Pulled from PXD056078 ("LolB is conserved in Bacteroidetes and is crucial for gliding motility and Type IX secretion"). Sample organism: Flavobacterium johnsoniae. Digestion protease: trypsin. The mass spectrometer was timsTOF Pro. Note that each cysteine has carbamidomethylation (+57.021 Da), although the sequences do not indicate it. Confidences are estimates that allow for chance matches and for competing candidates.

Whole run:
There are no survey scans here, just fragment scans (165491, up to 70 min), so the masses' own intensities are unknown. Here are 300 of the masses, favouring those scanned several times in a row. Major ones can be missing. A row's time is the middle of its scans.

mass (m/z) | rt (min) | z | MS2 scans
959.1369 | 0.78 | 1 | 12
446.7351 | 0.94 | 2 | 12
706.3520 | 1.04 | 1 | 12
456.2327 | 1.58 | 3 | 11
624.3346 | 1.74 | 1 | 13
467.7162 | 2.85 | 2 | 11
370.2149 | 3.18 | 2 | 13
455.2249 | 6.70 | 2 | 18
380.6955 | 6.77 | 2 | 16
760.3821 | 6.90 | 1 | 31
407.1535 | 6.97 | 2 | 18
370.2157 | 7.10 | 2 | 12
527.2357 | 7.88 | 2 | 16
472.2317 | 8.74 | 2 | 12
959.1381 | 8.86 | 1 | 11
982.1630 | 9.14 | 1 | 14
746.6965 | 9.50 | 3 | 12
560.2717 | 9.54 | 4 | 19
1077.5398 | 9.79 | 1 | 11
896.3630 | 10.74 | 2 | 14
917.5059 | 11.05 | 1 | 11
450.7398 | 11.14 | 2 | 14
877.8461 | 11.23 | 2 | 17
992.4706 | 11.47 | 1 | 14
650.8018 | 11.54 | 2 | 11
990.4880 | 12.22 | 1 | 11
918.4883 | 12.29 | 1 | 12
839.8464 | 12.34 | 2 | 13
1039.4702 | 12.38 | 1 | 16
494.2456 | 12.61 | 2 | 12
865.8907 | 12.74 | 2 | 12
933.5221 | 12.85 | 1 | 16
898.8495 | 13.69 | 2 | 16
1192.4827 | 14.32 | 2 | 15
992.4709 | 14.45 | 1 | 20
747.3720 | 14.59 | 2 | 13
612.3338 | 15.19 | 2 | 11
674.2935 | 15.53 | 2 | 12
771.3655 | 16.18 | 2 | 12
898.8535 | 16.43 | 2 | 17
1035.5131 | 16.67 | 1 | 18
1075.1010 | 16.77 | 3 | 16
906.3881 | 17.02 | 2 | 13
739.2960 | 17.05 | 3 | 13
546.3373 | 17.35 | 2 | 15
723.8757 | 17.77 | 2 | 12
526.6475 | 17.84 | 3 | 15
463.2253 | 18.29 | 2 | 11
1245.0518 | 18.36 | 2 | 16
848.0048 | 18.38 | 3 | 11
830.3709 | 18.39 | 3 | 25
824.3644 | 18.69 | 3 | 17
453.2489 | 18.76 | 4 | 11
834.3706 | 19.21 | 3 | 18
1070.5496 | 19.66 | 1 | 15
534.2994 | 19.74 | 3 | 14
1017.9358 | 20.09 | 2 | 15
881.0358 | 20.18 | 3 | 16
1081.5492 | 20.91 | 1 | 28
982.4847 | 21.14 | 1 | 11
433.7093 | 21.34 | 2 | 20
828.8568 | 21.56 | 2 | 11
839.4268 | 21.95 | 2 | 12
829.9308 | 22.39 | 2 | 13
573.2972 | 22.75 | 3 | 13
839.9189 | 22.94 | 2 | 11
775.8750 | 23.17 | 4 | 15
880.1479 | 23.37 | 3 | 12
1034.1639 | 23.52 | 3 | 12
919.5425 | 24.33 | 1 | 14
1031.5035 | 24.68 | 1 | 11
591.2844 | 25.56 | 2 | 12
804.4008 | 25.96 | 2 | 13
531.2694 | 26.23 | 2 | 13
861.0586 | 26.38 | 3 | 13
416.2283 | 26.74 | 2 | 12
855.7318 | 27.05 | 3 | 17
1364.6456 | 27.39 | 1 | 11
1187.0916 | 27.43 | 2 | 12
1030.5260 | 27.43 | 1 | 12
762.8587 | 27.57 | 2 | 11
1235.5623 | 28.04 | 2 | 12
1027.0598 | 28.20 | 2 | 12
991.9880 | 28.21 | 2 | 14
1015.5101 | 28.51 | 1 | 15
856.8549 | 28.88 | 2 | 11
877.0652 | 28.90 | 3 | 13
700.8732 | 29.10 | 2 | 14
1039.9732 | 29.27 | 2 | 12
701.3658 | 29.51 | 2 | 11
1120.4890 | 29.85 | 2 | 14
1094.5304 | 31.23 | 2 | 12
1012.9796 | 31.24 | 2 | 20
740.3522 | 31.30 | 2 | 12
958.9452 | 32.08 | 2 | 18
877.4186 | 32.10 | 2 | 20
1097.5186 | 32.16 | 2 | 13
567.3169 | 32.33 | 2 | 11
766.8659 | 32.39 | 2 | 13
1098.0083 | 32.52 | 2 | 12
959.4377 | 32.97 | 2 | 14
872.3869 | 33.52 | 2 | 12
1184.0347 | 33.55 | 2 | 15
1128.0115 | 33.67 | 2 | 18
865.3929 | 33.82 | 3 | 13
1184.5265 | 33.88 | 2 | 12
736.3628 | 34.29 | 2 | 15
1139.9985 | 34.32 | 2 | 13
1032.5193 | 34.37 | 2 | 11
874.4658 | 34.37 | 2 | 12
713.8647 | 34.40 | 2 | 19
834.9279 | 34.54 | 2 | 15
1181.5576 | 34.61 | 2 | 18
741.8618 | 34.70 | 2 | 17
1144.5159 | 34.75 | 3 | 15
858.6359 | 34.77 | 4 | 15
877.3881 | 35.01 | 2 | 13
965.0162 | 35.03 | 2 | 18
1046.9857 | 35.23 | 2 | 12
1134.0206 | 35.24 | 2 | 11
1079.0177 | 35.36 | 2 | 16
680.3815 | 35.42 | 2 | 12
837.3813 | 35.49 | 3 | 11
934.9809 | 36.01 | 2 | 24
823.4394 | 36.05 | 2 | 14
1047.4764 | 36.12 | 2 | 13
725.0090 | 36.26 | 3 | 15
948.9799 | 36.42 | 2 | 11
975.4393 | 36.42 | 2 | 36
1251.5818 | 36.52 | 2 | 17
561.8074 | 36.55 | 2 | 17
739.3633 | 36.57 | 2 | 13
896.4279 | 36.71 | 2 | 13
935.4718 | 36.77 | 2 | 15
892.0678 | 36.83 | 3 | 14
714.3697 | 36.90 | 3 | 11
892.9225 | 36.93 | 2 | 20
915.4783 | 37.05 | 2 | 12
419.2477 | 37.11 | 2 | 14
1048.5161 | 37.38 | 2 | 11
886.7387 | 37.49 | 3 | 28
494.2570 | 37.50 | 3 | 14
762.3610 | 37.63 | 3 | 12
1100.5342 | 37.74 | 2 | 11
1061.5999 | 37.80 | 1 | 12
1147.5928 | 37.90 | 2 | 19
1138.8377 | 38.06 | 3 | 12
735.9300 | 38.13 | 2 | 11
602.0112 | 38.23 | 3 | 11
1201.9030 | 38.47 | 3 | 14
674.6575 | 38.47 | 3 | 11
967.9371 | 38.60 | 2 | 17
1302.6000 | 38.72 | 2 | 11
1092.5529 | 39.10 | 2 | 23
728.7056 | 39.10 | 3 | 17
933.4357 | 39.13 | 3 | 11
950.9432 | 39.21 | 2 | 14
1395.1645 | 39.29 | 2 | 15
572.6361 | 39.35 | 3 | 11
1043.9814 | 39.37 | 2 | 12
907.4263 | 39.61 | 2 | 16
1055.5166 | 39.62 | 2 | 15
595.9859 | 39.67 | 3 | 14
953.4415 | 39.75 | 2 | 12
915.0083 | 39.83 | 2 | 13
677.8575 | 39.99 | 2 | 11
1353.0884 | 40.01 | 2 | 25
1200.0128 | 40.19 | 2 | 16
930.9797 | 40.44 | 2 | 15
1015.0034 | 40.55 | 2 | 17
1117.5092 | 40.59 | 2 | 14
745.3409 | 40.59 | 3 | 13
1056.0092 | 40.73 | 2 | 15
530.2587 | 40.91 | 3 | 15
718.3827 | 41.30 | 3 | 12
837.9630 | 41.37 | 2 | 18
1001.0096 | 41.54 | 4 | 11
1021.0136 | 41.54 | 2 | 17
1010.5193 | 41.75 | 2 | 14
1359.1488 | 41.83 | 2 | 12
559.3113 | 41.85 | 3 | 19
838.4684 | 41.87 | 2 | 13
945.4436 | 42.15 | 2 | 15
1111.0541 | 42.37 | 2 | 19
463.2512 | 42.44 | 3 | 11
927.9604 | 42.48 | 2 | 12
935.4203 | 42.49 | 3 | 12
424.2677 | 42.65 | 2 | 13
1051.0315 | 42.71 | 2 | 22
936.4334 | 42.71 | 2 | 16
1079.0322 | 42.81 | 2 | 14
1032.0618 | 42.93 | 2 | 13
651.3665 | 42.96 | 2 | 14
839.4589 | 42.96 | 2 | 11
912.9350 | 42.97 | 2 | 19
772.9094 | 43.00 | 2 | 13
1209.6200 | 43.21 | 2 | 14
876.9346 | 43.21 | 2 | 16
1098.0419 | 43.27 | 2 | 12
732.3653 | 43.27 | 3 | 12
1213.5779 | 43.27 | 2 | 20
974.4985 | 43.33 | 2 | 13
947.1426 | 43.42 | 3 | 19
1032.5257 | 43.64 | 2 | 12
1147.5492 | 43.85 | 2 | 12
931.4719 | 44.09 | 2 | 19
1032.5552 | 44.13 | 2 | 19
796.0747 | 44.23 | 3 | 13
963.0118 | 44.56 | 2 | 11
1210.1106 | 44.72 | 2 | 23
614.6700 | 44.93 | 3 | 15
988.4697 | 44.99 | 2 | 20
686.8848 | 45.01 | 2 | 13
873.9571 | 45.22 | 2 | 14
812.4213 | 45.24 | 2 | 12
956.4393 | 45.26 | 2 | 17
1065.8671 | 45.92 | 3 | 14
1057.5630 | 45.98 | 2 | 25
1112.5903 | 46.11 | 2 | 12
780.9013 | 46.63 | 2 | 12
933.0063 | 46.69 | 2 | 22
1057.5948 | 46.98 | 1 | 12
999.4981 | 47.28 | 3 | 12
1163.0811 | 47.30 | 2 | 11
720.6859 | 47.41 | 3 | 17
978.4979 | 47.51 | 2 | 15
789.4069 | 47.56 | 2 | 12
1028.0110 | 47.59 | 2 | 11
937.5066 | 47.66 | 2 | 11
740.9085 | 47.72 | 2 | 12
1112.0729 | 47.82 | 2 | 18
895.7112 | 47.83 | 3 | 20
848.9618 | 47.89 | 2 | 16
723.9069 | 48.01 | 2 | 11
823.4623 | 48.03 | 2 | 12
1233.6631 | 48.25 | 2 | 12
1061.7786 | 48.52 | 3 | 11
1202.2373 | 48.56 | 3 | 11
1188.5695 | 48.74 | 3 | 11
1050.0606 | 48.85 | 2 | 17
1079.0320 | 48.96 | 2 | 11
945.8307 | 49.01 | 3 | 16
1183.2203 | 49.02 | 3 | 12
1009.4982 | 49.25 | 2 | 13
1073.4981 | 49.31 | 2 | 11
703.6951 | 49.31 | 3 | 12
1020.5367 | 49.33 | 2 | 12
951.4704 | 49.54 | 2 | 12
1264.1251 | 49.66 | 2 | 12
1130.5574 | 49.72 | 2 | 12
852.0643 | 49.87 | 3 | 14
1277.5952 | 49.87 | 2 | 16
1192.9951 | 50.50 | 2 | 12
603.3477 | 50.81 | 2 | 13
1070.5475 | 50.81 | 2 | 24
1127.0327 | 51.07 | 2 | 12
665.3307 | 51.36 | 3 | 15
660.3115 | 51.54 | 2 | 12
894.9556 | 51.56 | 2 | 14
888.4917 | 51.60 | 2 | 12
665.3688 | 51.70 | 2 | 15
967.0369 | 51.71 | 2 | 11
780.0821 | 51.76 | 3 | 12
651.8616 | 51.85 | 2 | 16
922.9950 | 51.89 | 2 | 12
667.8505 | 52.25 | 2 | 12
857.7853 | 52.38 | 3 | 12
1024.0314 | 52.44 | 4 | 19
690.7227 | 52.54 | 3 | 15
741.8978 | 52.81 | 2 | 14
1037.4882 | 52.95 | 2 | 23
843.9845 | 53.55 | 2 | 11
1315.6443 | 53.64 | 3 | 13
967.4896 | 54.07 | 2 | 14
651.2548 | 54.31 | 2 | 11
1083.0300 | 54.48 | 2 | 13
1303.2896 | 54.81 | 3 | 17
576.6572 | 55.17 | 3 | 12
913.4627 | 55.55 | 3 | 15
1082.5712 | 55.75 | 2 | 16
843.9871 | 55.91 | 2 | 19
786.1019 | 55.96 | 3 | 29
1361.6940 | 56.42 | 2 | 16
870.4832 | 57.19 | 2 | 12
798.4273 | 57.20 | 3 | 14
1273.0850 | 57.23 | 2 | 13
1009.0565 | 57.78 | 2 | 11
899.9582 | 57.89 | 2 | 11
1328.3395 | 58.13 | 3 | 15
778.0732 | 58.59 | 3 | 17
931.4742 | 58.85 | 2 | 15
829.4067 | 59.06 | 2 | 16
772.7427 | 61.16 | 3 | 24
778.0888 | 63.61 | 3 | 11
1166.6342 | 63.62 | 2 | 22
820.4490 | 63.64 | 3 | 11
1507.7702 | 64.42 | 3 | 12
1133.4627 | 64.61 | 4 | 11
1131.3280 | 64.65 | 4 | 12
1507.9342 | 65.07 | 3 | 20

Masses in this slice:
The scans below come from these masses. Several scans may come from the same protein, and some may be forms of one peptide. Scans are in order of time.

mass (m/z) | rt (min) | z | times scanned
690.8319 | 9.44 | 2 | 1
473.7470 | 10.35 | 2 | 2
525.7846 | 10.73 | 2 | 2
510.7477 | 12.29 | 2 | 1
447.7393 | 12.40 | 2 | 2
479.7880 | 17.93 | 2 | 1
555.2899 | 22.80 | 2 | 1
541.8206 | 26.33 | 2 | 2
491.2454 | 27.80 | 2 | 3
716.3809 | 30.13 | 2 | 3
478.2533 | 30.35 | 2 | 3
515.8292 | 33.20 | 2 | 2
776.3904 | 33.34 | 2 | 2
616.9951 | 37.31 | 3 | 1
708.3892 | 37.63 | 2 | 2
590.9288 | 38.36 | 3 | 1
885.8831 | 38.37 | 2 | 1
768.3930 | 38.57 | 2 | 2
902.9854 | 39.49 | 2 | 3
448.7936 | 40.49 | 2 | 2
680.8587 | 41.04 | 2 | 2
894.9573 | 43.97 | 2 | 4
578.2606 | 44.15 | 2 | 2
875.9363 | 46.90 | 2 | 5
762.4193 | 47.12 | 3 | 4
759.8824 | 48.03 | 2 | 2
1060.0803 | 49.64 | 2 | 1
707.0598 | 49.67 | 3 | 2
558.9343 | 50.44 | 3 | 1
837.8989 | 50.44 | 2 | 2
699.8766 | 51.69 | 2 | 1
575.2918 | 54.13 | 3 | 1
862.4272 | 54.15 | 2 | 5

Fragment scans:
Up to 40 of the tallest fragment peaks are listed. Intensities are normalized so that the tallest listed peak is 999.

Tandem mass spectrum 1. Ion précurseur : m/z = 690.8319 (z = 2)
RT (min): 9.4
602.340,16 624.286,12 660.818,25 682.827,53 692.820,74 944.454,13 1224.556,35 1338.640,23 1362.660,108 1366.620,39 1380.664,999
Match: RSESFGDSSRPR, weak, 60%
From: RNA helicase (SAMN05444388_105149, A0A1M7BQJ1), if the peptide is right
What each peak is:
- p+, 1380.664
- y11+, 1224.556
- y5+, 602.340

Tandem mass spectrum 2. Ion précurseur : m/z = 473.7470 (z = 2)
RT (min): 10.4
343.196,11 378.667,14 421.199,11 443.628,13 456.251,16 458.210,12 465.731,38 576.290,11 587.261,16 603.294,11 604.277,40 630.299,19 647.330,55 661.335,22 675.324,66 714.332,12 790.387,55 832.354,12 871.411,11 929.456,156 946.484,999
Match: REGNFAPR, strong, 90%
From: RNA helicase (SAMN05444388_105149, A0A1M7BQJ1)
What each peak is:
- p+, 946.484
- b6+, 675.324
- a6+, 647.330
- y7+, 790.387
- b5+, 604.277
- y6+, 661.335
- b5-NH3+, 587.261
- a5+, 576.290

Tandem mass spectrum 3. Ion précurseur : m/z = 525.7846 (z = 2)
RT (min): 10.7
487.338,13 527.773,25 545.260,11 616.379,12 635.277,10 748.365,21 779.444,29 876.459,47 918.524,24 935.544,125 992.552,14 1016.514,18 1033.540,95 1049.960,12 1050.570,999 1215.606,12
Match: DRYEALKR, very strong, 99%
From: RNA helicase (SAMN05444388_105149, A0A1M7BQJ1)
What each peak is:
- p+, 1050.570
- y7+, 935.544
- b7+, 876.459
- y6+, 779.444
- y7-NH3+, 918.524
- b6+, 748.365
- y4+, 487.338
- y5+, 616.379
- b5+, 635.277

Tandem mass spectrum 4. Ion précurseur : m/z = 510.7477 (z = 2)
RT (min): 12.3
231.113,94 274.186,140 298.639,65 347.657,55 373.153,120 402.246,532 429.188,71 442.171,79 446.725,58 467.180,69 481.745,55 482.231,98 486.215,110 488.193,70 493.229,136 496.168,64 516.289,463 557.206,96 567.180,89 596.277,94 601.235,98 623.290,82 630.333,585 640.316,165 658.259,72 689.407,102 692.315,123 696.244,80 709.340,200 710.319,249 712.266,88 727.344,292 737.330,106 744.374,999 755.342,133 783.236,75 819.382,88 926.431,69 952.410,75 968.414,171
Match: EFNNNGAVR, very strong, 99%
From: RNA helicase (SAMN05444388_105149, A0A1M7BQJ1)
What each peak is:
- y7+, 744.374
- y6+, 630.333
- y4+, 402.246
- y5+, 516.289
- y7-NH3+, 727.344
- y2+, 274.186
- b3-H2O+, 373.153
- b5-H2O+, 601.235
- b6-H2O+, 658.259

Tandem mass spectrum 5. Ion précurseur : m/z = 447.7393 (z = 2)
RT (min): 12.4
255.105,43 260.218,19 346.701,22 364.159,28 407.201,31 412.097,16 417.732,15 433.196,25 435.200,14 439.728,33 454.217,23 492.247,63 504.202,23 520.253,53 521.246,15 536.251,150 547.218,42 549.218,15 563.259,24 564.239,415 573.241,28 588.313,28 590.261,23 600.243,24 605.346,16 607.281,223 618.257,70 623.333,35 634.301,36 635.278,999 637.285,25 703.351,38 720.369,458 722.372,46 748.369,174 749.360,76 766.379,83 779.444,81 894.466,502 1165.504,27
Against scan 3, this peptide measures about 156.09 Da lighter. Recurring here: that scan's b5+ and b6+. Moved by the same mass: scan 3's y7+ to 779.444 (y6+ here).
Match: DRYEALK, very strong, 99%
From: RNA helicase (SAMN05444388_105149, A0A1M7BQJ1)
What each peak is:
- b5+, 635.278
- p+, 894.466
- a6+, 720.369
- b4+, 564.239
- a5+, 607.281
- b6+, 748.369
- a4+, 536.251
- y6+, 779.444
- b5-NH3+, 618.257
- internal RYEA, 520.253
- b2-NH3+, 255.105
- b4-NH3+, 547.218
- y5+, 623.333
- a3+, 407.201
- b3+, 435.200

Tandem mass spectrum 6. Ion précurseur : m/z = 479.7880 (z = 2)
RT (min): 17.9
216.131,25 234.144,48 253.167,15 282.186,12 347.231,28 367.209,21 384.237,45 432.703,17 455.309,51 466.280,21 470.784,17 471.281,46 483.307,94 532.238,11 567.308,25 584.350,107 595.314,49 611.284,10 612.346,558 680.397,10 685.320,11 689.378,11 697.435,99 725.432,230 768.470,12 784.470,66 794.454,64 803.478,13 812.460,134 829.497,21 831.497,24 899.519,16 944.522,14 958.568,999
Match: RINVEISK, very strong, 99%
From: RNA helicase (SAMN05444388_105149, A0A1M7BQJ1)
What each peak is:
- p+, 958.568
- b5+, 612.346
- b6+, 725.432
- b7+, 812.460
- a5+, 584.350
- a6+, 697.435
- b4+, 483.307
- y7-H2O+, 784.470
- b7-H2O+, 794.454
- a4+, 455.309
- b5-NH3+, 595.314
- y2+, 234.144
- p-NH3++, 471.281
- b3+, 384.237
- y3+, 347.231
- y2-H2O+, 216.131
- b4-NH3+, 466.280
- b3-NH3+, 367.209
- p-H2O++, 470.784
- b2-NH3+, 253.167
- y6+, 689.378

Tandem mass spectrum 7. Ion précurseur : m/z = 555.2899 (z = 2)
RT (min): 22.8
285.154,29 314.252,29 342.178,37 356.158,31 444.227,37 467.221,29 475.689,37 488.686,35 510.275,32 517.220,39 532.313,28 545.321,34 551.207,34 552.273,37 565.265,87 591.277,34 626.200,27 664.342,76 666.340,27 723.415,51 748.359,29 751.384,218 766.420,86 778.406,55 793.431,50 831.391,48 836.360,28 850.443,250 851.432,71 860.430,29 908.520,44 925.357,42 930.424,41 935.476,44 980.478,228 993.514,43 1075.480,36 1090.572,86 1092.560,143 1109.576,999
Match: KMVSVEFNR, very strong, 98%
From: RNA helicase (SAMN05444388_105149, A0A1M7BQJ1)
What each peak is:
- y7+, 850.443
- y6+, 751.384
- y4+, 565.265
- y5+, 664.342
- b8+, 935.476
- b3-NH3+, 342.178
- b5+, 545.321

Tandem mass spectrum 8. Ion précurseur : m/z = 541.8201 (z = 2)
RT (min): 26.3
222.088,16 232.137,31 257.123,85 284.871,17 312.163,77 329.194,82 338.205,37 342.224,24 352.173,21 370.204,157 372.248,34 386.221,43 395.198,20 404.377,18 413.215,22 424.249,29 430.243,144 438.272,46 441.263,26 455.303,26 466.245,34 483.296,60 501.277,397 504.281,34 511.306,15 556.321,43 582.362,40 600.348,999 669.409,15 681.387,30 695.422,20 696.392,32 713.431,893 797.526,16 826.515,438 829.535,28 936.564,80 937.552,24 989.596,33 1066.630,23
Match: GAQIIVATPGR, very strong, 99%
From: RNA helicase (SAMN05444388_105149, A0A1M7BQJ1)
What each peak is:
- y6+, 600.348
- y7+, 713.431
- y8+, 826.515
- y5+, 501.277
- b4+, 370.204
- y4+, 430.243
- b3+, 257.123
- y3+, 329.194
- y9-H2O+, 936.564
- y3-NH3+, 312.163
- b5+, 483.296
- b6+, 582.362
- y7-NH3+, 696.392
- y2+, 232.137
- y9-NH3+, 937.552
- y4-NH3+, 413.215
- y7-H2O+, 695.422

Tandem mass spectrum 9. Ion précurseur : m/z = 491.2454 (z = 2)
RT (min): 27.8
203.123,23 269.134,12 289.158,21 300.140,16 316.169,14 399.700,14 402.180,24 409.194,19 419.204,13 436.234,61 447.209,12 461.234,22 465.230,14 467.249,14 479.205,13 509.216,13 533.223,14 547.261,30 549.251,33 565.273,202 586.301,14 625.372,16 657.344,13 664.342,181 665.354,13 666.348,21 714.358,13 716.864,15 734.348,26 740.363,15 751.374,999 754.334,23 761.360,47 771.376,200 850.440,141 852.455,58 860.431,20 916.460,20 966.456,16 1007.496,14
Compared with scan 7, this peptide measures about 128.09 Da lighter. Recurring here: scan 7's y4+, y5+, y6+ and y7+.
Match: MVSVEFNR, very strong, 99%
From: RNA helicase (SAMN05444388_105149, A0A1M7BQJ1)
What each peak is:
- y6+, 751.374
- y4+, 565.273
- y5+, 664.342
- y7+, 850.440
- y3+, 436.234
- y4-H2O+, 547.261
- y6-NH3+, 734.348
- a2+, 203.123
- y2+, 289.158
- b3-H2O+, 300.140
- y3-NH3+, 419.204

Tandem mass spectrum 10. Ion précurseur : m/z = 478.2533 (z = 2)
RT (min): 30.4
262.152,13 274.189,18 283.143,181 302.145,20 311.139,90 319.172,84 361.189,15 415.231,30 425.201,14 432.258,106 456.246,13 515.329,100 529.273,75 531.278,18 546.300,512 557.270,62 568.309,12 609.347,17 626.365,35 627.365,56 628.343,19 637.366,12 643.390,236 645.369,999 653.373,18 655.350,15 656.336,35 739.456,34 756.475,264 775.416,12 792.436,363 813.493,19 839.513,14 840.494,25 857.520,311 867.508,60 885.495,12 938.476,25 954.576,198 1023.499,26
Match: YFVNIGSR, very strong, 99%
From: RNA helicase (SAMN05444388_105149, A0A1M7BQJ1)
What each peak is:
- y6+, 645.369
- y5+, 546.300
- y7+, 792.436
- a2+, 283.143
- y4+, 432.258
- b2+, 311.139
- y3+, 319.172
- y5-NH3+, 529.273
- y4-NH3+, 415.231
- y3-NH3+, 302.145
- y6-NH3+, 628.343
- internal FVN, 361.189
- y2+, 262.152
- y7-NH3+, 775.416
Likely also present: PTIQQLVR, 2+, precursor 477.79. Ions: y2+ 274.189, y4+ 515.329, b5+ 568.309, y5+ 643.390, y6+ 756.475, y7+ 857.520

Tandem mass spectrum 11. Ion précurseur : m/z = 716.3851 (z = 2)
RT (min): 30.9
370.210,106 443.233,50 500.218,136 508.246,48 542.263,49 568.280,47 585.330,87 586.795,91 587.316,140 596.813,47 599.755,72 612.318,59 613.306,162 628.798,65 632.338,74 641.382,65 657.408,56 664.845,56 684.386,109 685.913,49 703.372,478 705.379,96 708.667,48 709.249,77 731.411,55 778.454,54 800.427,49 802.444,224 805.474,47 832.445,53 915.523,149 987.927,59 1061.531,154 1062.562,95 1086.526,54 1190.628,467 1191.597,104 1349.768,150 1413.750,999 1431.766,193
Match: QIQM[Oxidation]LVATDVAAR, very strong, 99%
From: RNA helicase (SAMN05444388_105149, A0A1M7BQJ1)
What each peak is:
- y7+, 703.372
- y11+, 1190.628
- y8+, 802.444
- p+, 1431.766
- b5-NH3+, 613.306
- y9+, 915.523
- b4-NH3+, 500.218
- p-CH4SO++, 684.386
- b3+, 370.210
- y10+, 1062.562
- y6+, 632.338
- b5-H2O+, 612.318
- b7+, 800.427

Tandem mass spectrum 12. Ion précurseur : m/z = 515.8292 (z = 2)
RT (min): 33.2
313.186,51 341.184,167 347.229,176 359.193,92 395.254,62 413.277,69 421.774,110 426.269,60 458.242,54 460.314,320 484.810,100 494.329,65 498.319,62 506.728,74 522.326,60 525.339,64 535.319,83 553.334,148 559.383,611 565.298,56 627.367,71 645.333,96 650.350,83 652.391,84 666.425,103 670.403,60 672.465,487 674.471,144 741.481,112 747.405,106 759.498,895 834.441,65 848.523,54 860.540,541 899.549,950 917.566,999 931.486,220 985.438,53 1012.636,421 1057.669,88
Match: LGTSIVIVTK, very strong, 99%
From: RNA helicase (SAMN05444388_105149, A0A1M7BQJ1)
What each peak is:
- y9+, 917.566
- y9-H2O+, 899.549
- y7+, 759.498
- y5+, 559.383
- y8+, 860.540
- y6+, 672.465
- y4+, 460.314
- y3+, 347.229
- b4-H2O+, 341.184
- b6-H2O+, 553.334
- y7-H2O+, 741.481
- y8-H2O++, 421.774
- b7-H2O+, 666.425
- b4+, 359.193
- internal SIVI, 413.277
Likely also present: VPSPENFIK, 2+, precursor 515.78. Ions: y5+ 650.350, y6+ 747.405, y7+ 834.441, y8+ 931.486

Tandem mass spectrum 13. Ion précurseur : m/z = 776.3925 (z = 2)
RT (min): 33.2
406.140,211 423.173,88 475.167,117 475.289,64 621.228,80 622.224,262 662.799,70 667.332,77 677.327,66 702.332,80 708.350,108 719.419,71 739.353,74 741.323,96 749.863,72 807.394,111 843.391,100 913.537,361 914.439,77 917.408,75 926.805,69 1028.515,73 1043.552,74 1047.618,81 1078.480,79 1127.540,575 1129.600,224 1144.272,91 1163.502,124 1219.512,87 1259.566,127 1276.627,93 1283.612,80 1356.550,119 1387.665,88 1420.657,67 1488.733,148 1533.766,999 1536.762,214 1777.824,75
Match: QFM[Oxidation]SEPVEITVGAK, strong, 90%
From: RNA helicase (SAMN05444388_105149, A0A1M7BQJ1)
What each peak is:
- y9+, 913.537
- b5-NH3+, 622.224
- y11+, 1129.600
- b3-NH3+, 406.140
- y12+, 1276.627
- b3+, 423.173
- b13-H2O+, 1387.665
- b5-H2O+, 621.228
- y5+, 475.289

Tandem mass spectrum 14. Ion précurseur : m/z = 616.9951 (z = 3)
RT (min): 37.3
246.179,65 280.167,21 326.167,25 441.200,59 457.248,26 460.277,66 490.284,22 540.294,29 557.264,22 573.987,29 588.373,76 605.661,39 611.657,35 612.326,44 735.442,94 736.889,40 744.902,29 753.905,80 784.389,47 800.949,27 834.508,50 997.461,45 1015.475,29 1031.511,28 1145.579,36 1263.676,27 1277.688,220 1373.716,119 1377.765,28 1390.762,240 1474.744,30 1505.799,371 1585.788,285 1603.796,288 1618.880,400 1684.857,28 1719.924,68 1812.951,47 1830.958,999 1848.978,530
Match: ETLDLGRDDVFKVDVK, very strong, 99%
From: RNA helicase (SAMN05444388_105149, A0A1M7BQJ1)
What each peak is:
- p+, 1848.978
- y14+, 1618.880
- y13+, 1505.799
- b14+, 1603.796
- b14-H2O+, 1585.788
- y12+, 1390.762
- y11+, 1277.688
- y6+, 735.442
- y5+, 588.373
- y15+, 1719.924
- y4+, 460.277
- y2+, 246.179
- b4-H2O+, 441.200
- y7+, 834.508
- b9-H2O+, 997.461
- b9+, 1015.475
- b15-H2O+, 1684.857
- b3-H2O+, 326.167

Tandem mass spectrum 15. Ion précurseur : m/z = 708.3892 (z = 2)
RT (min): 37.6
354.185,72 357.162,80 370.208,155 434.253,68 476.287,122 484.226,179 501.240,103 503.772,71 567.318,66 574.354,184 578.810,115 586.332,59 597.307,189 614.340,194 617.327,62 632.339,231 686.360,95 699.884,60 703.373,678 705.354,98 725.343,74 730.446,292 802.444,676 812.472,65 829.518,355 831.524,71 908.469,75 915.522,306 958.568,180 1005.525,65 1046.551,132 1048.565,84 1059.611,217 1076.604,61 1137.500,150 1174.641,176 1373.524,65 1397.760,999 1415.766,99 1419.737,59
Relative to scan 11, this peptide measures about 15.99 Da lighter. Recurring here: scan 11's b3+, y6+, y7+, y8+ and y9+. Moved by the same mass: scan 11's y10+ to 1046.551, y11+ to 1174.641.
Match: QIQMLVATDVAAR, very strong, 99%
From: RNA helicase (SAMN05444388_105149, A0A1M7BQJ1)
What each peak is:
- y7+, 703.373
- y8+, 802.444
- y9+, 915.522
- y6+, 632.339
- b5+, 614.340
- b5-NH3+, 597.307
- b4-NH3+, 484.226
- y11+, 1174.641
- b3+, 370.208
- y10+, 1046.551
- y11-H2O++, 578.810
- b4+, 501.240
- p+, 1415.766
- y7-NH3+, 686.360
- p-NH3++, 699.884

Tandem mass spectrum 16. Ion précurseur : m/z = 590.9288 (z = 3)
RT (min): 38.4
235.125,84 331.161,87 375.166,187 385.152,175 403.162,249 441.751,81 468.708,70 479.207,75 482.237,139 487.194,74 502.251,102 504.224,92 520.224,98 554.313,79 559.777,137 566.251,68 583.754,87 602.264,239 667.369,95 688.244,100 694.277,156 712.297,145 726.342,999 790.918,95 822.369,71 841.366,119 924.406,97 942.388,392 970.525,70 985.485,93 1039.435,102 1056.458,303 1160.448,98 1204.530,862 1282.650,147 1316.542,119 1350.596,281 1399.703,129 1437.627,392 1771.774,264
Match: EGFSFFNTDPEHTDK, strong, 90%
From: RNA helicase (SAMN05444388_105149, A0A1M7BQJ1)
What each peak is:
- y6+, 726.342
- y12+, 1437.627
- y9+, 1056.458
- y11+, 1350.596
- b4-H2O+, 403.162
- y10++, 602.264
- y4-H2O+, 482.237
- y7+, 841.366
- y9-NH3+, 1039.435
- y9-NH3++, 520.224
- y8-H2O+, 924.406

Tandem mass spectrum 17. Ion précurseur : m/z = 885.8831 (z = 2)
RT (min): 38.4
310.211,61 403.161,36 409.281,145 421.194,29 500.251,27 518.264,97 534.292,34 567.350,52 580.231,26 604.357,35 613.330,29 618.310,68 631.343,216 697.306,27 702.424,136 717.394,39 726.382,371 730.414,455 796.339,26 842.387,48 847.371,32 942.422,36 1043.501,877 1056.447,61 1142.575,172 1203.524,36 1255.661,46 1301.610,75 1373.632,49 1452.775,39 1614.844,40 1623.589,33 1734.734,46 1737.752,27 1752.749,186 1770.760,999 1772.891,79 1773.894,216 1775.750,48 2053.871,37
Match: EGFSFFNTDPEHTDK, strong, 90%
From: RNA helicase (SAMN05444388_105149, A0A1M7BQJ1)
What each peak is:
- p+, 1770.760
- y9+, 1056.447
- y8+, 942.422
- b4-H2O+, 403.161
- y10+, 1203.524
- y7++, 421.194
- b6-H2O+, 697.306
- y4+, 500.251

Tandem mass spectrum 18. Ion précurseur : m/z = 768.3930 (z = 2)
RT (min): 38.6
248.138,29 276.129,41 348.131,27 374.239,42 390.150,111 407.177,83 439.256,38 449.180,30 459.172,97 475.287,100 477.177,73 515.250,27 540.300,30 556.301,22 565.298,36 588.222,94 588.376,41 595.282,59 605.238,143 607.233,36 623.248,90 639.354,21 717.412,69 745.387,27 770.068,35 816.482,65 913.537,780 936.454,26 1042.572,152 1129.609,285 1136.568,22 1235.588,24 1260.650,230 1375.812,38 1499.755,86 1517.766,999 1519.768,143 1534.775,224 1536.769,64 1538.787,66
Against scan 13, this peptide measures about 16.00 Da lighter. Recurring here: scan 13's y5+, y9+ and y11+. Moved by the same mass: scan 13's b3+ to 407.177, y12+ to 1260.650.
Match: QFMSEPVEITVGAK, very strong, 99%
From: RNA helicase (SAMN05444388_105149, A0A1M7BQJ1)
What each peak is:
- y9+, 913.537
- y11+, 1129.609
- y12+, 1260.650
- y10+, 1042.572
- b5-H2O+, 605.238
- b3-NH3+, 390.150
- y5+, 475.287
- b5+, 623.248
- b3+, 407.177
- b4-NH3+, 477.177
- y7+, 717.412
- y8+, 816.482
- y4+, 374.239
- y6+, 588.376
- internal PVEI, 439.256
- internal PVEIT, 540.300
- a2+, 248.138
- y11-H2O++, 556.301

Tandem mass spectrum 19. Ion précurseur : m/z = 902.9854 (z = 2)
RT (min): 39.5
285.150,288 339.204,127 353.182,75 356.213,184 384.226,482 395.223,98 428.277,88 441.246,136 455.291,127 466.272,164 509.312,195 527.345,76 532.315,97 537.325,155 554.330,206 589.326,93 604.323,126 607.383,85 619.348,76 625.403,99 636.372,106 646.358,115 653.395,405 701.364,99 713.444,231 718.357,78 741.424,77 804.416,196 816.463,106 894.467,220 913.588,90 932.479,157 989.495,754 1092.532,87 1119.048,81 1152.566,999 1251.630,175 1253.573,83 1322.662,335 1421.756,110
Match: GINVVAVYGGASITEQAR, strong, 90%
From: RNA helicase (SAMN05444388_105149, A0A1M7BQJ1)
What each peak is:
- y11+, 1152.566
- y10+, 989.495
- b4+, 384.226
- b7+, 653.395
- y13+, 1322.662
- p-NH3++, 894.467
- b6+, 554.330
- y7+, 804.416
- y12+, 1251.630
- b5-NH3+, 466.272
- y9+, 932.479
- y14+, 1421.756
- b8+, 816.463
- b7-NH3+, 636.372
- a7+, 625.403

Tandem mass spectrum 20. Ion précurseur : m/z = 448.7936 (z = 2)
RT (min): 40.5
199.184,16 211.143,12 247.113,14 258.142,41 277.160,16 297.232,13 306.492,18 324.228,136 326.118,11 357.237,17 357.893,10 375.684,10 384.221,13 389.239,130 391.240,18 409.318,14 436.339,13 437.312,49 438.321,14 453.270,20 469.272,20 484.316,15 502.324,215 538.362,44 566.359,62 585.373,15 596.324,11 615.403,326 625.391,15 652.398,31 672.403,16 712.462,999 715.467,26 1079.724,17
Match: AIPLLLEK, very strong, 99%
From: RNA helicase (SAMN05444388_105149, A0A1M7BQJ1)
What each peak is:
- y6+, 712.462
- y5+, 615.403
- y4+, 502.324
- internal IPL, 324.228
- y3+, 389.239
- internal PLLLE, 566.359
- internal IPLL, 437.312
- y2-H2O+, 258.142
- y4-H2O+, 484.316
- internal IP, 211.143

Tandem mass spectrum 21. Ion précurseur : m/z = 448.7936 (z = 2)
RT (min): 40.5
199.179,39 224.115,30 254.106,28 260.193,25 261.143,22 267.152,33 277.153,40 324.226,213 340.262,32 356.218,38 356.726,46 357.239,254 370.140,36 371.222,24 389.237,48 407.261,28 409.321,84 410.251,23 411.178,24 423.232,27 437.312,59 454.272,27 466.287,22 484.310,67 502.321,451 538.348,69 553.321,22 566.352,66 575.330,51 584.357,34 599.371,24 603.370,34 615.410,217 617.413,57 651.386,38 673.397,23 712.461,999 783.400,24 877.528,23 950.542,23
Same precursor as scan 20 and at about the same time. The peaks in common include that scan's y3+, y4+, y5+ and y6+.
Match: AIPLLLEK, strong, 95%
From: RNA helicase (SAMN05444388_105149, A0A1M7BQJ1)
What each peak is:
- y6+, 712.461
- y4+, 502.321
- y5+, 615.410
- internal IPL, 324.226
- y4-H2O+, 484.310
- internal PLLLE, 566.352
- internal IPLL, 437.312
- y3+, 389.237
- internal LLE, 356.218
- internal LLL, 340.262
- y3-H2O+, 371.222

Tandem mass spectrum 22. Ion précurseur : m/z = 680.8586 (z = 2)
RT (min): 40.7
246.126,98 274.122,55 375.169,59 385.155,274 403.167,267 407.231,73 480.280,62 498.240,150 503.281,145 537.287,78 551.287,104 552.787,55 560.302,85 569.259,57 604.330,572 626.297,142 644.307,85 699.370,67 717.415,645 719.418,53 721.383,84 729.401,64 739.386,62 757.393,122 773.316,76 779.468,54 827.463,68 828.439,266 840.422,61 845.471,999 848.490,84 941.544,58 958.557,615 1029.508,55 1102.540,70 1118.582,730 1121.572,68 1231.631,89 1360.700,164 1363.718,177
Match: ELCLQITNELK, very strong, 99%
From: RNA helicase (SAMN05444388_105149, A0A1M7BQJ1)
What each peak is:
- y7+, 845.471
- y9+, 1118.582
- y6+, 717.415
- y8+, 958.557
- y5+, 604.330
- b3-H2O+, 385.155
- b3+, 403.167
- y7-NH3+, 828.439
- b4-H2O+, 498.240
- y4+, 503.281
- b5-H2O+, 626.297
- b6+, 757.393
- y9-NH3++, 551.287
- internal LC-CO, 246.126
- b5+, 644.307
- y7-H2O+, 827.463
- a6+, 729.401
- b6-H2O+, 739.386
- b7-H2O+, 840.422
- a3+, 375.169
- internal LC, 274.122

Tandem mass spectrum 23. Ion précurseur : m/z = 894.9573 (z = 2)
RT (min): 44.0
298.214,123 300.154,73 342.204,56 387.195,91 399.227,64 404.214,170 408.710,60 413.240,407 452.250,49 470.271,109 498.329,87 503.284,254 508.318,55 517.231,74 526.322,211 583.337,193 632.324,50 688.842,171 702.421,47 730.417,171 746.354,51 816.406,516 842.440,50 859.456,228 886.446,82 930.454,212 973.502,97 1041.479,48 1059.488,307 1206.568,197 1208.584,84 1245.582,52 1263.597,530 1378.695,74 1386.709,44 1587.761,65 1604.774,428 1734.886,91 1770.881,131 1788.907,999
Match: AILDLGFENPSEVQEK, very strong, 99%
From: RNA helicase (SAMN05444388_105149, A0A1M7BQJ1)
What each peak is:
- p+, 1788.907
- y11+, 1263.597
- y7+, 816.406
- y14+, 1604.774
- b4+, 413.240
- y9+, 1059.488
- y4+, 503.284
- b8+, 859.456
- y8+, 930.454
- b5+, 526.322
- y10+, 1206.568
- b6+, 583.337
- b7+, 730.417
- y12++, 688.842
- y3+, 404.214
- b3+, 298.214
- b9+, 973.502
- y3-NH3+, 387.195
- a5+, 498.329
- p-NH3++, 886.446
- y14-NH3+, 1587.761
- internal LDLG, 399.227
- internal ILD, 342.204
- b5-H2O+, 508.318
- y11-H2O+, 1245.582
- y13++, 746.354
- y5+, 632.324
- y9-H2O+, 1041.479
- a7+, 702.421

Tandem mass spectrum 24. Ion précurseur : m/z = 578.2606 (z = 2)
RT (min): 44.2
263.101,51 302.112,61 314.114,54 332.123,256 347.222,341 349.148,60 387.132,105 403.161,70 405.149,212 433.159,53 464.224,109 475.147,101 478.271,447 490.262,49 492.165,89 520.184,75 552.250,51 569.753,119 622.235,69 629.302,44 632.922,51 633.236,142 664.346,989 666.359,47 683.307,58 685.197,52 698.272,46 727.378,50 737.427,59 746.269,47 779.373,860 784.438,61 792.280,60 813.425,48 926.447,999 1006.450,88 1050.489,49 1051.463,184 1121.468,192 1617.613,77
Match: DNFDWMSLK, very strong, 99%
From: RNA helicase (SAMN05444388_105149, A0A1M7BQJ1)
What each peak is:
- y7+, 926.447
- y5+, 664.346
- y6+, 779.373
- y4+, 478.271
- y3+, 347.222
- p-NH3++, 569.753
- b4-NH3+, 475.147
- b4+, 492.165
- internal DWMS, 520.184
- internal DW, 302.112
- b6-NH3+, 792.280
- a3+, 349.148
- internal FD, 263.101

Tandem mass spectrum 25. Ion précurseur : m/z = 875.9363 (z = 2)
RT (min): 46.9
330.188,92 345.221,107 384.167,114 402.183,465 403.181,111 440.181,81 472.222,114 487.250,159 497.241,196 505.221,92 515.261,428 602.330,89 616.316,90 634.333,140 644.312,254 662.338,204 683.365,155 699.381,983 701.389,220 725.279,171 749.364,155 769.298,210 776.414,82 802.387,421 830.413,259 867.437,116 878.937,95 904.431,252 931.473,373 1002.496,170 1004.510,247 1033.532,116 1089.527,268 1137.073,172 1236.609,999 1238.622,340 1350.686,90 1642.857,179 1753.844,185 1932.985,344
Match: NTWLFSATMPQEVAR, very strong, 99%
From: RNA helicase (SAMN05444388_105149, A0A1M7BQJ1)
What each peak is:
- y11+, 1236.609
- y6+, 699.381
- b3+, 402.183
- b4+, 515.261
- b7-H2O+, 802.387
- y8+, 931.473
- y10+, 1089.527
- y7+, 830.413
- b5-H2O+, 644.312
- b8-NH3+, 904.431
- b5+, 662.338
- b4-H2O+, 497.241
- y9+, 1002.496
- b6+, 749.364
- a5+, 634.333
- b3-H2O+, 384.167
- y3+, 345.221
- y5+, 602.330

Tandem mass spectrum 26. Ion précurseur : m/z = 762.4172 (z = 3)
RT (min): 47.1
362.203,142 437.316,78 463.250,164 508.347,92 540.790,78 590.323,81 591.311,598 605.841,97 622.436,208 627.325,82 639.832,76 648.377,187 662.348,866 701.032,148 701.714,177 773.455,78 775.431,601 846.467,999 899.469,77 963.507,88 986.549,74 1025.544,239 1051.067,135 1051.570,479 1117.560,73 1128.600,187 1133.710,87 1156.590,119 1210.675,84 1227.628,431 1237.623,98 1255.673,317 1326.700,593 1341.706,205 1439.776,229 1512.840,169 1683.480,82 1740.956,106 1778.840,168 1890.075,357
Match: AIPLLLEKDTDMVALAQTGTGK, strong, 90%
From: RNA helicase (SAMN05444388_105149, A0A1M7BQJ1)
What each peak is:
- y9+, 846.467
- y7+, 662.348
- y8+, 775.431
- y6+, 591.311
- b13+, 1439.776
- y5+, 463.250
- y4+, 362.203
- y20++, 1051.067
- b5+, 508.347

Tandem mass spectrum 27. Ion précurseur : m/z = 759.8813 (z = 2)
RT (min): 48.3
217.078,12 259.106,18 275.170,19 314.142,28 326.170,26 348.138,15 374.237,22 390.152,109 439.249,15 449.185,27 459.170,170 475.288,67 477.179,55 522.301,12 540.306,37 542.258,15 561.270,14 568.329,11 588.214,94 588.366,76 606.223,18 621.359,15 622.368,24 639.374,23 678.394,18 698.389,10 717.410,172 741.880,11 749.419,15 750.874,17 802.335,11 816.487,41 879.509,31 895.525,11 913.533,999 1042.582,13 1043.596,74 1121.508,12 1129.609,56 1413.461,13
Relative to scan 18, the neutral mass is about 17.02 Da lighter. The peaks in common include scan 18's y4+, y5+, y6+, y7+, y8+, y9+, y10+ and y11+. Moved by the same mass: scan 18's b3+ to 390.152, b5+ to 606.223.
Match: [Gln->pyro-Glu]-QFMSEPVEITVGAK, very strong, 99%
From: RNA helicase (SAMN05444388_105149, A0A1M7BQJ1)
What each peak is:
- y9+, 913.533
- y7+, 717.410
- b4-H2O+, 459.170
- b3+, 390.152
- b5-H2O+, 588.214
- y6+, 588.366
- y5+, 475.288
- y11+, 1129.609
- b4+, 477.179
- y8+, 816.487
- a4+, 449.185
- internal EPV, 326.170
- internal PVEITV, 639.374
- y4+, 374.237
- y3+, 275.170
- b2+, 259.106
- b5+, 606.223
- p-H2O++, 750.874
- y10+, 1042.582
- y9-H2O+, 895.525
- b7+, 802.335

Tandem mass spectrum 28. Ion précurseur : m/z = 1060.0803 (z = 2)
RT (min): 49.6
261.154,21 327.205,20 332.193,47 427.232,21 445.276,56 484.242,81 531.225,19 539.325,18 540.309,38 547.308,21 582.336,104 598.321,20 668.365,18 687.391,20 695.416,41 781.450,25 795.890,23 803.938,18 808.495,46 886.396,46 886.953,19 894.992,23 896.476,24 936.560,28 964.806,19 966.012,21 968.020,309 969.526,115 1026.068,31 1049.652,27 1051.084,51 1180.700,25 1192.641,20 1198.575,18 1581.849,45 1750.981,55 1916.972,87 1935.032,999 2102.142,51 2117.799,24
Match: AIPSGIEICEIQLLHLANK, very strong, 99%
From: RNA helicase (SAMN05444388_105149, A0A1M7BQJ1)
What each peak is:
- y17+, 1935.032
- y17++, 968.020
- y5+, 582.336
- internal PSGIE, 484.242
- y4+, 445.276
- y15+, 1750.981
- p-H2O++, 1051.084
- y3+, 332.193
- y7+, 808.495
- y6+, 695.416
- y8+, 936.560
- y9+, 1049.652
- b8+, 781.450
- y2+, 261.154
- internal CEIQ, 531.225
- b6+, 539.325
- b7+, 668.365

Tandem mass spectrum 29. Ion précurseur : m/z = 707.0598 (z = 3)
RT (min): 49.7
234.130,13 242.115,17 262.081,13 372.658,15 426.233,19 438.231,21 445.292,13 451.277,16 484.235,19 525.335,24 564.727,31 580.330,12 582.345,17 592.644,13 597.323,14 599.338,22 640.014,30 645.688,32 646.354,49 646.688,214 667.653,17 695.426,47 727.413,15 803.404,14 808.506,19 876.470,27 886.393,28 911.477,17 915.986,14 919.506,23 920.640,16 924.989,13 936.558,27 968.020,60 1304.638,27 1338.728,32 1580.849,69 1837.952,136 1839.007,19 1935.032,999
Same neutral mass as scan 28, at another charge and at about the same time. Shared peaks include that scan's y5+, y6+, y7+, y8+, y17+ and y17++.
Match: AIPSGIEICEIQLLHLANK, very strong, 99%
From: RNA helicase (SAMN05444388_105149, A0A1M7BQJ1)
What each peak is:
- y17+, 1935.032
- y16+, 1837.952
- y13+, 1580.849
- y17++, 968.020
- y6+, 695.426
- y11+, 1338.728
- y17+++, 645.688
- y8+, 936.558
- y9++, 525.335
- y16++, 919.506
- b5+, 426.233
- y7+, 808.506
- y5+, 582.345
- internal PSG, 242.115
- internal PSGIEI, 597.323

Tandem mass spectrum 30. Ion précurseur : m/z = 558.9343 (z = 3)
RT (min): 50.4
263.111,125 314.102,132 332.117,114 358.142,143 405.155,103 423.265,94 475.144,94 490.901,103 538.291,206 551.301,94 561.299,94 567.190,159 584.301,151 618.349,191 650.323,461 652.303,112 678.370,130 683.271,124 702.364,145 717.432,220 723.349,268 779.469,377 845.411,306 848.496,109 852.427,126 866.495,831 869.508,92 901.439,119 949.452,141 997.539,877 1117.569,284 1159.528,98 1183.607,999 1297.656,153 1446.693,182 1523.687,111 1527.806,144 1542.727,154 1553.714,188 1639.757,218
Relative to scan 24, the neutral mass is about 519.27 Da heavier. Shifted by that mass: that scan's y3+ to 866.495 (y7+ here), y4+ to 997.539 (y8+ here), y5+ to 1183.607 (y9+ here).
Match: DNFDWMSLKDYLK, very strong, 99%
From: RNA helicase (SAMN05444388_105149, A0A1M7BQJ1)
What each peak is:
- y9+, 1183.607
- y8+, 997.539
- y7+, 866.495
- y6+, 779.469
- y11++, 723.349
- y4+, 538.291
- y12-NH3+, 1542.727
- y7-H2O+, 848.496
- b4-NH3+, 475.144
- y3+, 423.265

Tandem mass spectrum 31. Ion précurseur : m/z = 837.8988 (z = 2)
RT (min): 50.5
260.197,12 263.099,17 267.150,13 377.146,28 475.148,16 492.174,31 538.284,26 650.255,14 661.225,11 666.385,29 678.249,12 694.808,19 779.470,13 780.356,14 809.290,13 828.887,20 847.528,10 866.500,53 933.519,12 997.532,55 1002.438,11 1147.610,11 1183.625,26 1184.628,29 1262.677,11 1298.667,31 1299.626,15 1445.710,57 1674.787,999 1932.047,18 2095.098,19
The same neutral mass as scan 30, in a different charge state and at about the same time. Shared peaks include scan 30's y4+, y6+, y7+, y8+ and y9+.
Match: DNFDWMSLKDYLK, very strong, 99%
From: RNA helicase (SAMN05444388_105149, A0A1M7BQJ1)
What each peak is:
- p+, 1674.787
- y11+, 1445.710
- y8+, 997.532
- y7+, 866.500
- y10+, 1298.667
- b4+, 492.174
- y5+, 666.385
- y9+ iso1, 1184.628
- b3+, 377.146
- y4+, 538.284
- y9+, 1183.625
- p-H2O++, 828.887
- b4-NH3+, 475.148
- a5+, 650.255
- b6+, 809.290
- y6+, 779.470
- y2+, 260.197
- b5+, 678.249
- b5-NH3+, 661.225

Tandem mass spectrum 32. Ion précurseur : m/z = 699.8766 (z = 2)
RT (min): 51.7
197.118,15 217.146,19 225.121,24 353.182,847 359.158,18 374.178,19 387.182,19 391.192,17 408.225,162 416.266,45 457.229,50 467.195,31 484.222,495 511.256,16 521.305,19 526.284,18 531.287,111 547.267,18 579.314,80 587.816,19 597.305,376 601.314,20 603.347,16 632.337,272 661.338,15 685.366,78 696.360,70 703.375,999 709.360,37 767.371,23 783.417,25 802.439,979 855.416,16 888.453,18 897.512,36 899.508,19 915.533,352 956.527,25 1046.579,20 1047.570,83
Relative to scan 15, the neutral mass is about 17.03 Da lighter. Shared peaks include that scan's y6+, y7+, y8+ and y9+. Moved by the same mass: that scan's b3+ to 353.182, b4+ to 484.222, b5+ to 597.305.
Match: [Gln->pyro-Glu]-QIQMLVATDVAAR, very strong, 99%
From: RNA helicase (SAMN05444388_105149, A0A1M7BQJ1)
What each peak is:
- y7+, 703.375
- y8+, 802.439
- b3+, 353.182
- b4+, 484.222
- b5+, 597.305
- y9+, 915.533
- y6+, 632.337
- y5+, 531.287
- y7-H2O+, 685.366
- y4+, 416.266
- y9-H2O+, 897.512
- b4-NH3+, 467.195
- b2+, 225.121
- y10+, 1046.579
- y11++, 587.816

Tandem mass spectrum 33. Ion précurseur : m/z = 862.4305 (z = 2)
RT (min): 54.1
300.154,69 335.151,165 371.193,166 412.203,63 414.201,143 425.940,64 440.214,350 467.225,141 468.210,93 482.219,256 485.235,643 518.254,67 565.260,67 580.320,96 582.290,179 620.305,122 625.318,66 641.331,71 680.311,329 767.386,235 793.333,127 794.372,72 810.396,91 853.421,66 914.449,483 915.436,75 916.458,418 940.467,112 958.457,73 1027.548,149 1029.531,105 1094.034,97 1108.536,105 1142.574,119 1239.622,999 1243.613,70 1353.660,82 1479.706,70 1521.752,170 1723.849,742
Match: LADANPDIFSVVFCR, very strong, 99%
From: RNA helicase (SAMN05444388_105149, A0A1M7BQJ1)
What each peak is:
- y10+, 1239.622
- p+, 1723.849
- b5+, 485.235
- y7+, 914.449
- internal NPDI, 440.214
- y3+, 482.219
- y6+, 767.386
- b6+, 582.290
- b4+, 371.193
- y2+, 335.151
- y8+, 1027.548
- b5-H2O+, 467.225
- y10++, 620.305
- y9+, 1142.574
- b5-NH3+, 468.210
- b8+, 810.396
- y11+, 1353.660
- b3+, 300.154
- b6-NH3+, 565.260
- p-H2O++, 853.421

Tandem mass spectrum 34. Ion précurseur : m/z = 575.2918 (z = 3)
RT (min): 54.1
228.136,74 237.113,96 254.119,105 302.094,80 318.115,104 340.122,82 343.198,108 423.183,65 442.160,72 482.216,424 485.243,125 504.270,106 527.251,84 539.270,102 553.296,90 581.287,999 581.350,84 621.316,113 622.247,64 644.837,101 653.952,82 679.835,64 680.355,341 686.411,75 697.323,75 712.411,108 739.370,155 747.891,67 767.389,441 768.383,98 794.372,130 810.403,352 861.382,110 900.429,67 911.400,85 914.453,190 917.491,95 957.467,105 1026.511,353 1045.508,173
Same neutral mass as scan 33, in a different charge state and at about the same time. The peaks in common include scan 33's b5+, b8+, y3+, y6+ and y7+.
Match: LADANPDIFSVVFCR, very strong, 99%
From: RNA helicase (SAMN05444388_105149, A0A1M7BQJ1)
What each peak is:
- y4+, 581.287
- y6+, 767.389
- y3+, 482.216
- b8+, 810.403
- y5+, 680.355
- y7+, 914.453
- b5+, 485.243
- b9+, 957.467
- b7+, 697.323

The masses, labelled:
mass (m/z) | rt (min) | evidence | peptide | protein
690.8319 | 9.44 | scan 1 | RSESFGDSSRPR (uncertain) | RNA helicase (A0A1M7BQJ1), if the peptide is right
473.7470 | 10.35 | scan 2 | REGNFAPR | RNA helicase (A0A1M7BQJ1)
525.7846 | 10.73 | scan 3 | DRYEALKR | RNA helicase (A0A1M7BQJ1)
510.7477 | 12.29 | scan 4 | EFNNNGAVR | RNA helicase (A0A1M7BQJ1)
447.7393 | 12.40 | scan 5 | DRYEALK | RNA helicase (A0A1M7BQJ1)
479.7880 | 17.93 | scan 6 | RINVEISK | RNA helicase (A0A1M7BQJ1)
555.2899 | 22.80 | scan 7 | KMVSVEFNR | RNA helicase (A0A1M7BQJ1)
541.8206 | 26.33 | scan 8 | GAQIIVATPGR | RNA helicase (A0A1M7BQJ1)
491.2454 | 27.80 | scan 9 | MVSVEFNR | RNA helicase (A0A1M7BQJ1)
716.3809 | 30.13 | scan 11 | QIQM[Oxidation]LVATDVAAR | RNA helicase (A0A1M7BQJ1)
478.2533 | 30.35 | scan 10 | YFVNIGSR | RNA helicase (A0A1M7BQJ1)
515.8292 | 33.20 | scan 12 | LGTSIVIVTK | RNA helicase (A0A1M7BQJ1)
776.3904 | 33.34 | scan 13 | QFM[Oxidation]SEPVEITVGAK | RNA helicase (A0A1M7BQJ1)
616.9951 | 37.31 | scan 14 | ETLDLGRDDVFKVDVK | RNA helicase (A0A1M7BQJ1)
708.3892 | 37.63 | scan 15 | QIQMLVATDVAAR | RNA helicase (A0A1M7BQJ1)
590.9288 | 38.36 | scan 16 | EGFSFFNTDPEHTDK | RNA helicase (A0A1M7BQJ1)
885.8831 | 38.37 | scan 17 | EGFSFFNTDPEHTDK | RNA helicase (A0A1M7BQJ1)
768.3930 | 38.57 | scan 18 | QFMSEPVEITVGAK | RNA helicase (A0A1M7BQJ1)
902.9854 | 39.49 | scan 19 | GINVVAVYGGASITEQAR | RNA helicase (A0A1M7BQJ1)
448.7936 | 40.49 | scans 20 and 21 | AIPLLLEK | RNA helicase (A0A1M7BQJ1)
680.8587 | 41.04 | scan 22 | ELCLQITNELK | RNA helicase (A0A1M7BQJ1)
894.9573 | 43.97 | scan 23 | AILDLGFENPSEVQEK | RNA helicase (A0A1M7BQJ1)
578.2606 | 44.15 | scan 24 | DNFDWMSLK | RNA helicase (A0A1M7BQJ1)
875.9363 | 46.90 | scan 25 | NTWLFSATMPQEVAR | RNA helicase (A0A1M7BQJ1)
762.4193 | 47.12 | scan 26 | AIPLLLEKDTDMVALAQTGTGK | RNA helicase (A0A1M7BQJ1)
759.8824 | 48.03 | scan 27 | [Gln->pyro-Glu]-QFMSEPVEITVGAK | RNA helicase (A0A1M7BQJ1)
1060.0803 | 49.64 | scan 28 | AIPSGIEICEIQLLHLANK | RNA helicase (A0A1M7BQJ1)
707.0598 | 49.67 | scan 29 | AIPSGIEICEIQLLHLANK | RNA helicase (A0A1M7BQJ1)
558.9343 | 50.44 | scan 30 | DNFDWMSLKDYLK | RNA helicase (A0A1M7BQJ1)
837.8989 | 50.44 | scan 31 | DNFDWMSLKDYLK | RNA helicase (A0A1M7BQJ1)
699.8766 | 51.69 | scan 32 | [Gln->pyro-Glu]-QIQMLVATDVAAR | RNA helicase (A0A1M7BQJ1)
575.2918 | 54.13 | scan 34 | LADANPDIFSVVFCR | RNA helicase (A0A1M7BQJ1)
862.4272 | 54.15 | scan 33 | LADANPDIFSVVFCR | RNA helicase (A0A1M7BQJ1)

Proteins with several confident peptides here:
- Scans 2, 3, 4, 5, 6, 7, 8, 9, 10, 11, 12, 13, 14, 15, 16, 17, 18, 19, 20, 21, 22, 23, 24, 25, 26, 27, 28, 29, 30, 31, 32, 33 and 34: 24 peptides of RNA helicase (SAMN05444388_105149, A0A1M7BQJ1). These scans cover residues 16-53, 82-92, 100-117, 122-132, 179-193, 197-210, 228-250, 292-304, 339-348, 369-387, 419-427, 456-516, 530-537 and 560-567 of its 634 residues. Scan 1 may belong here too.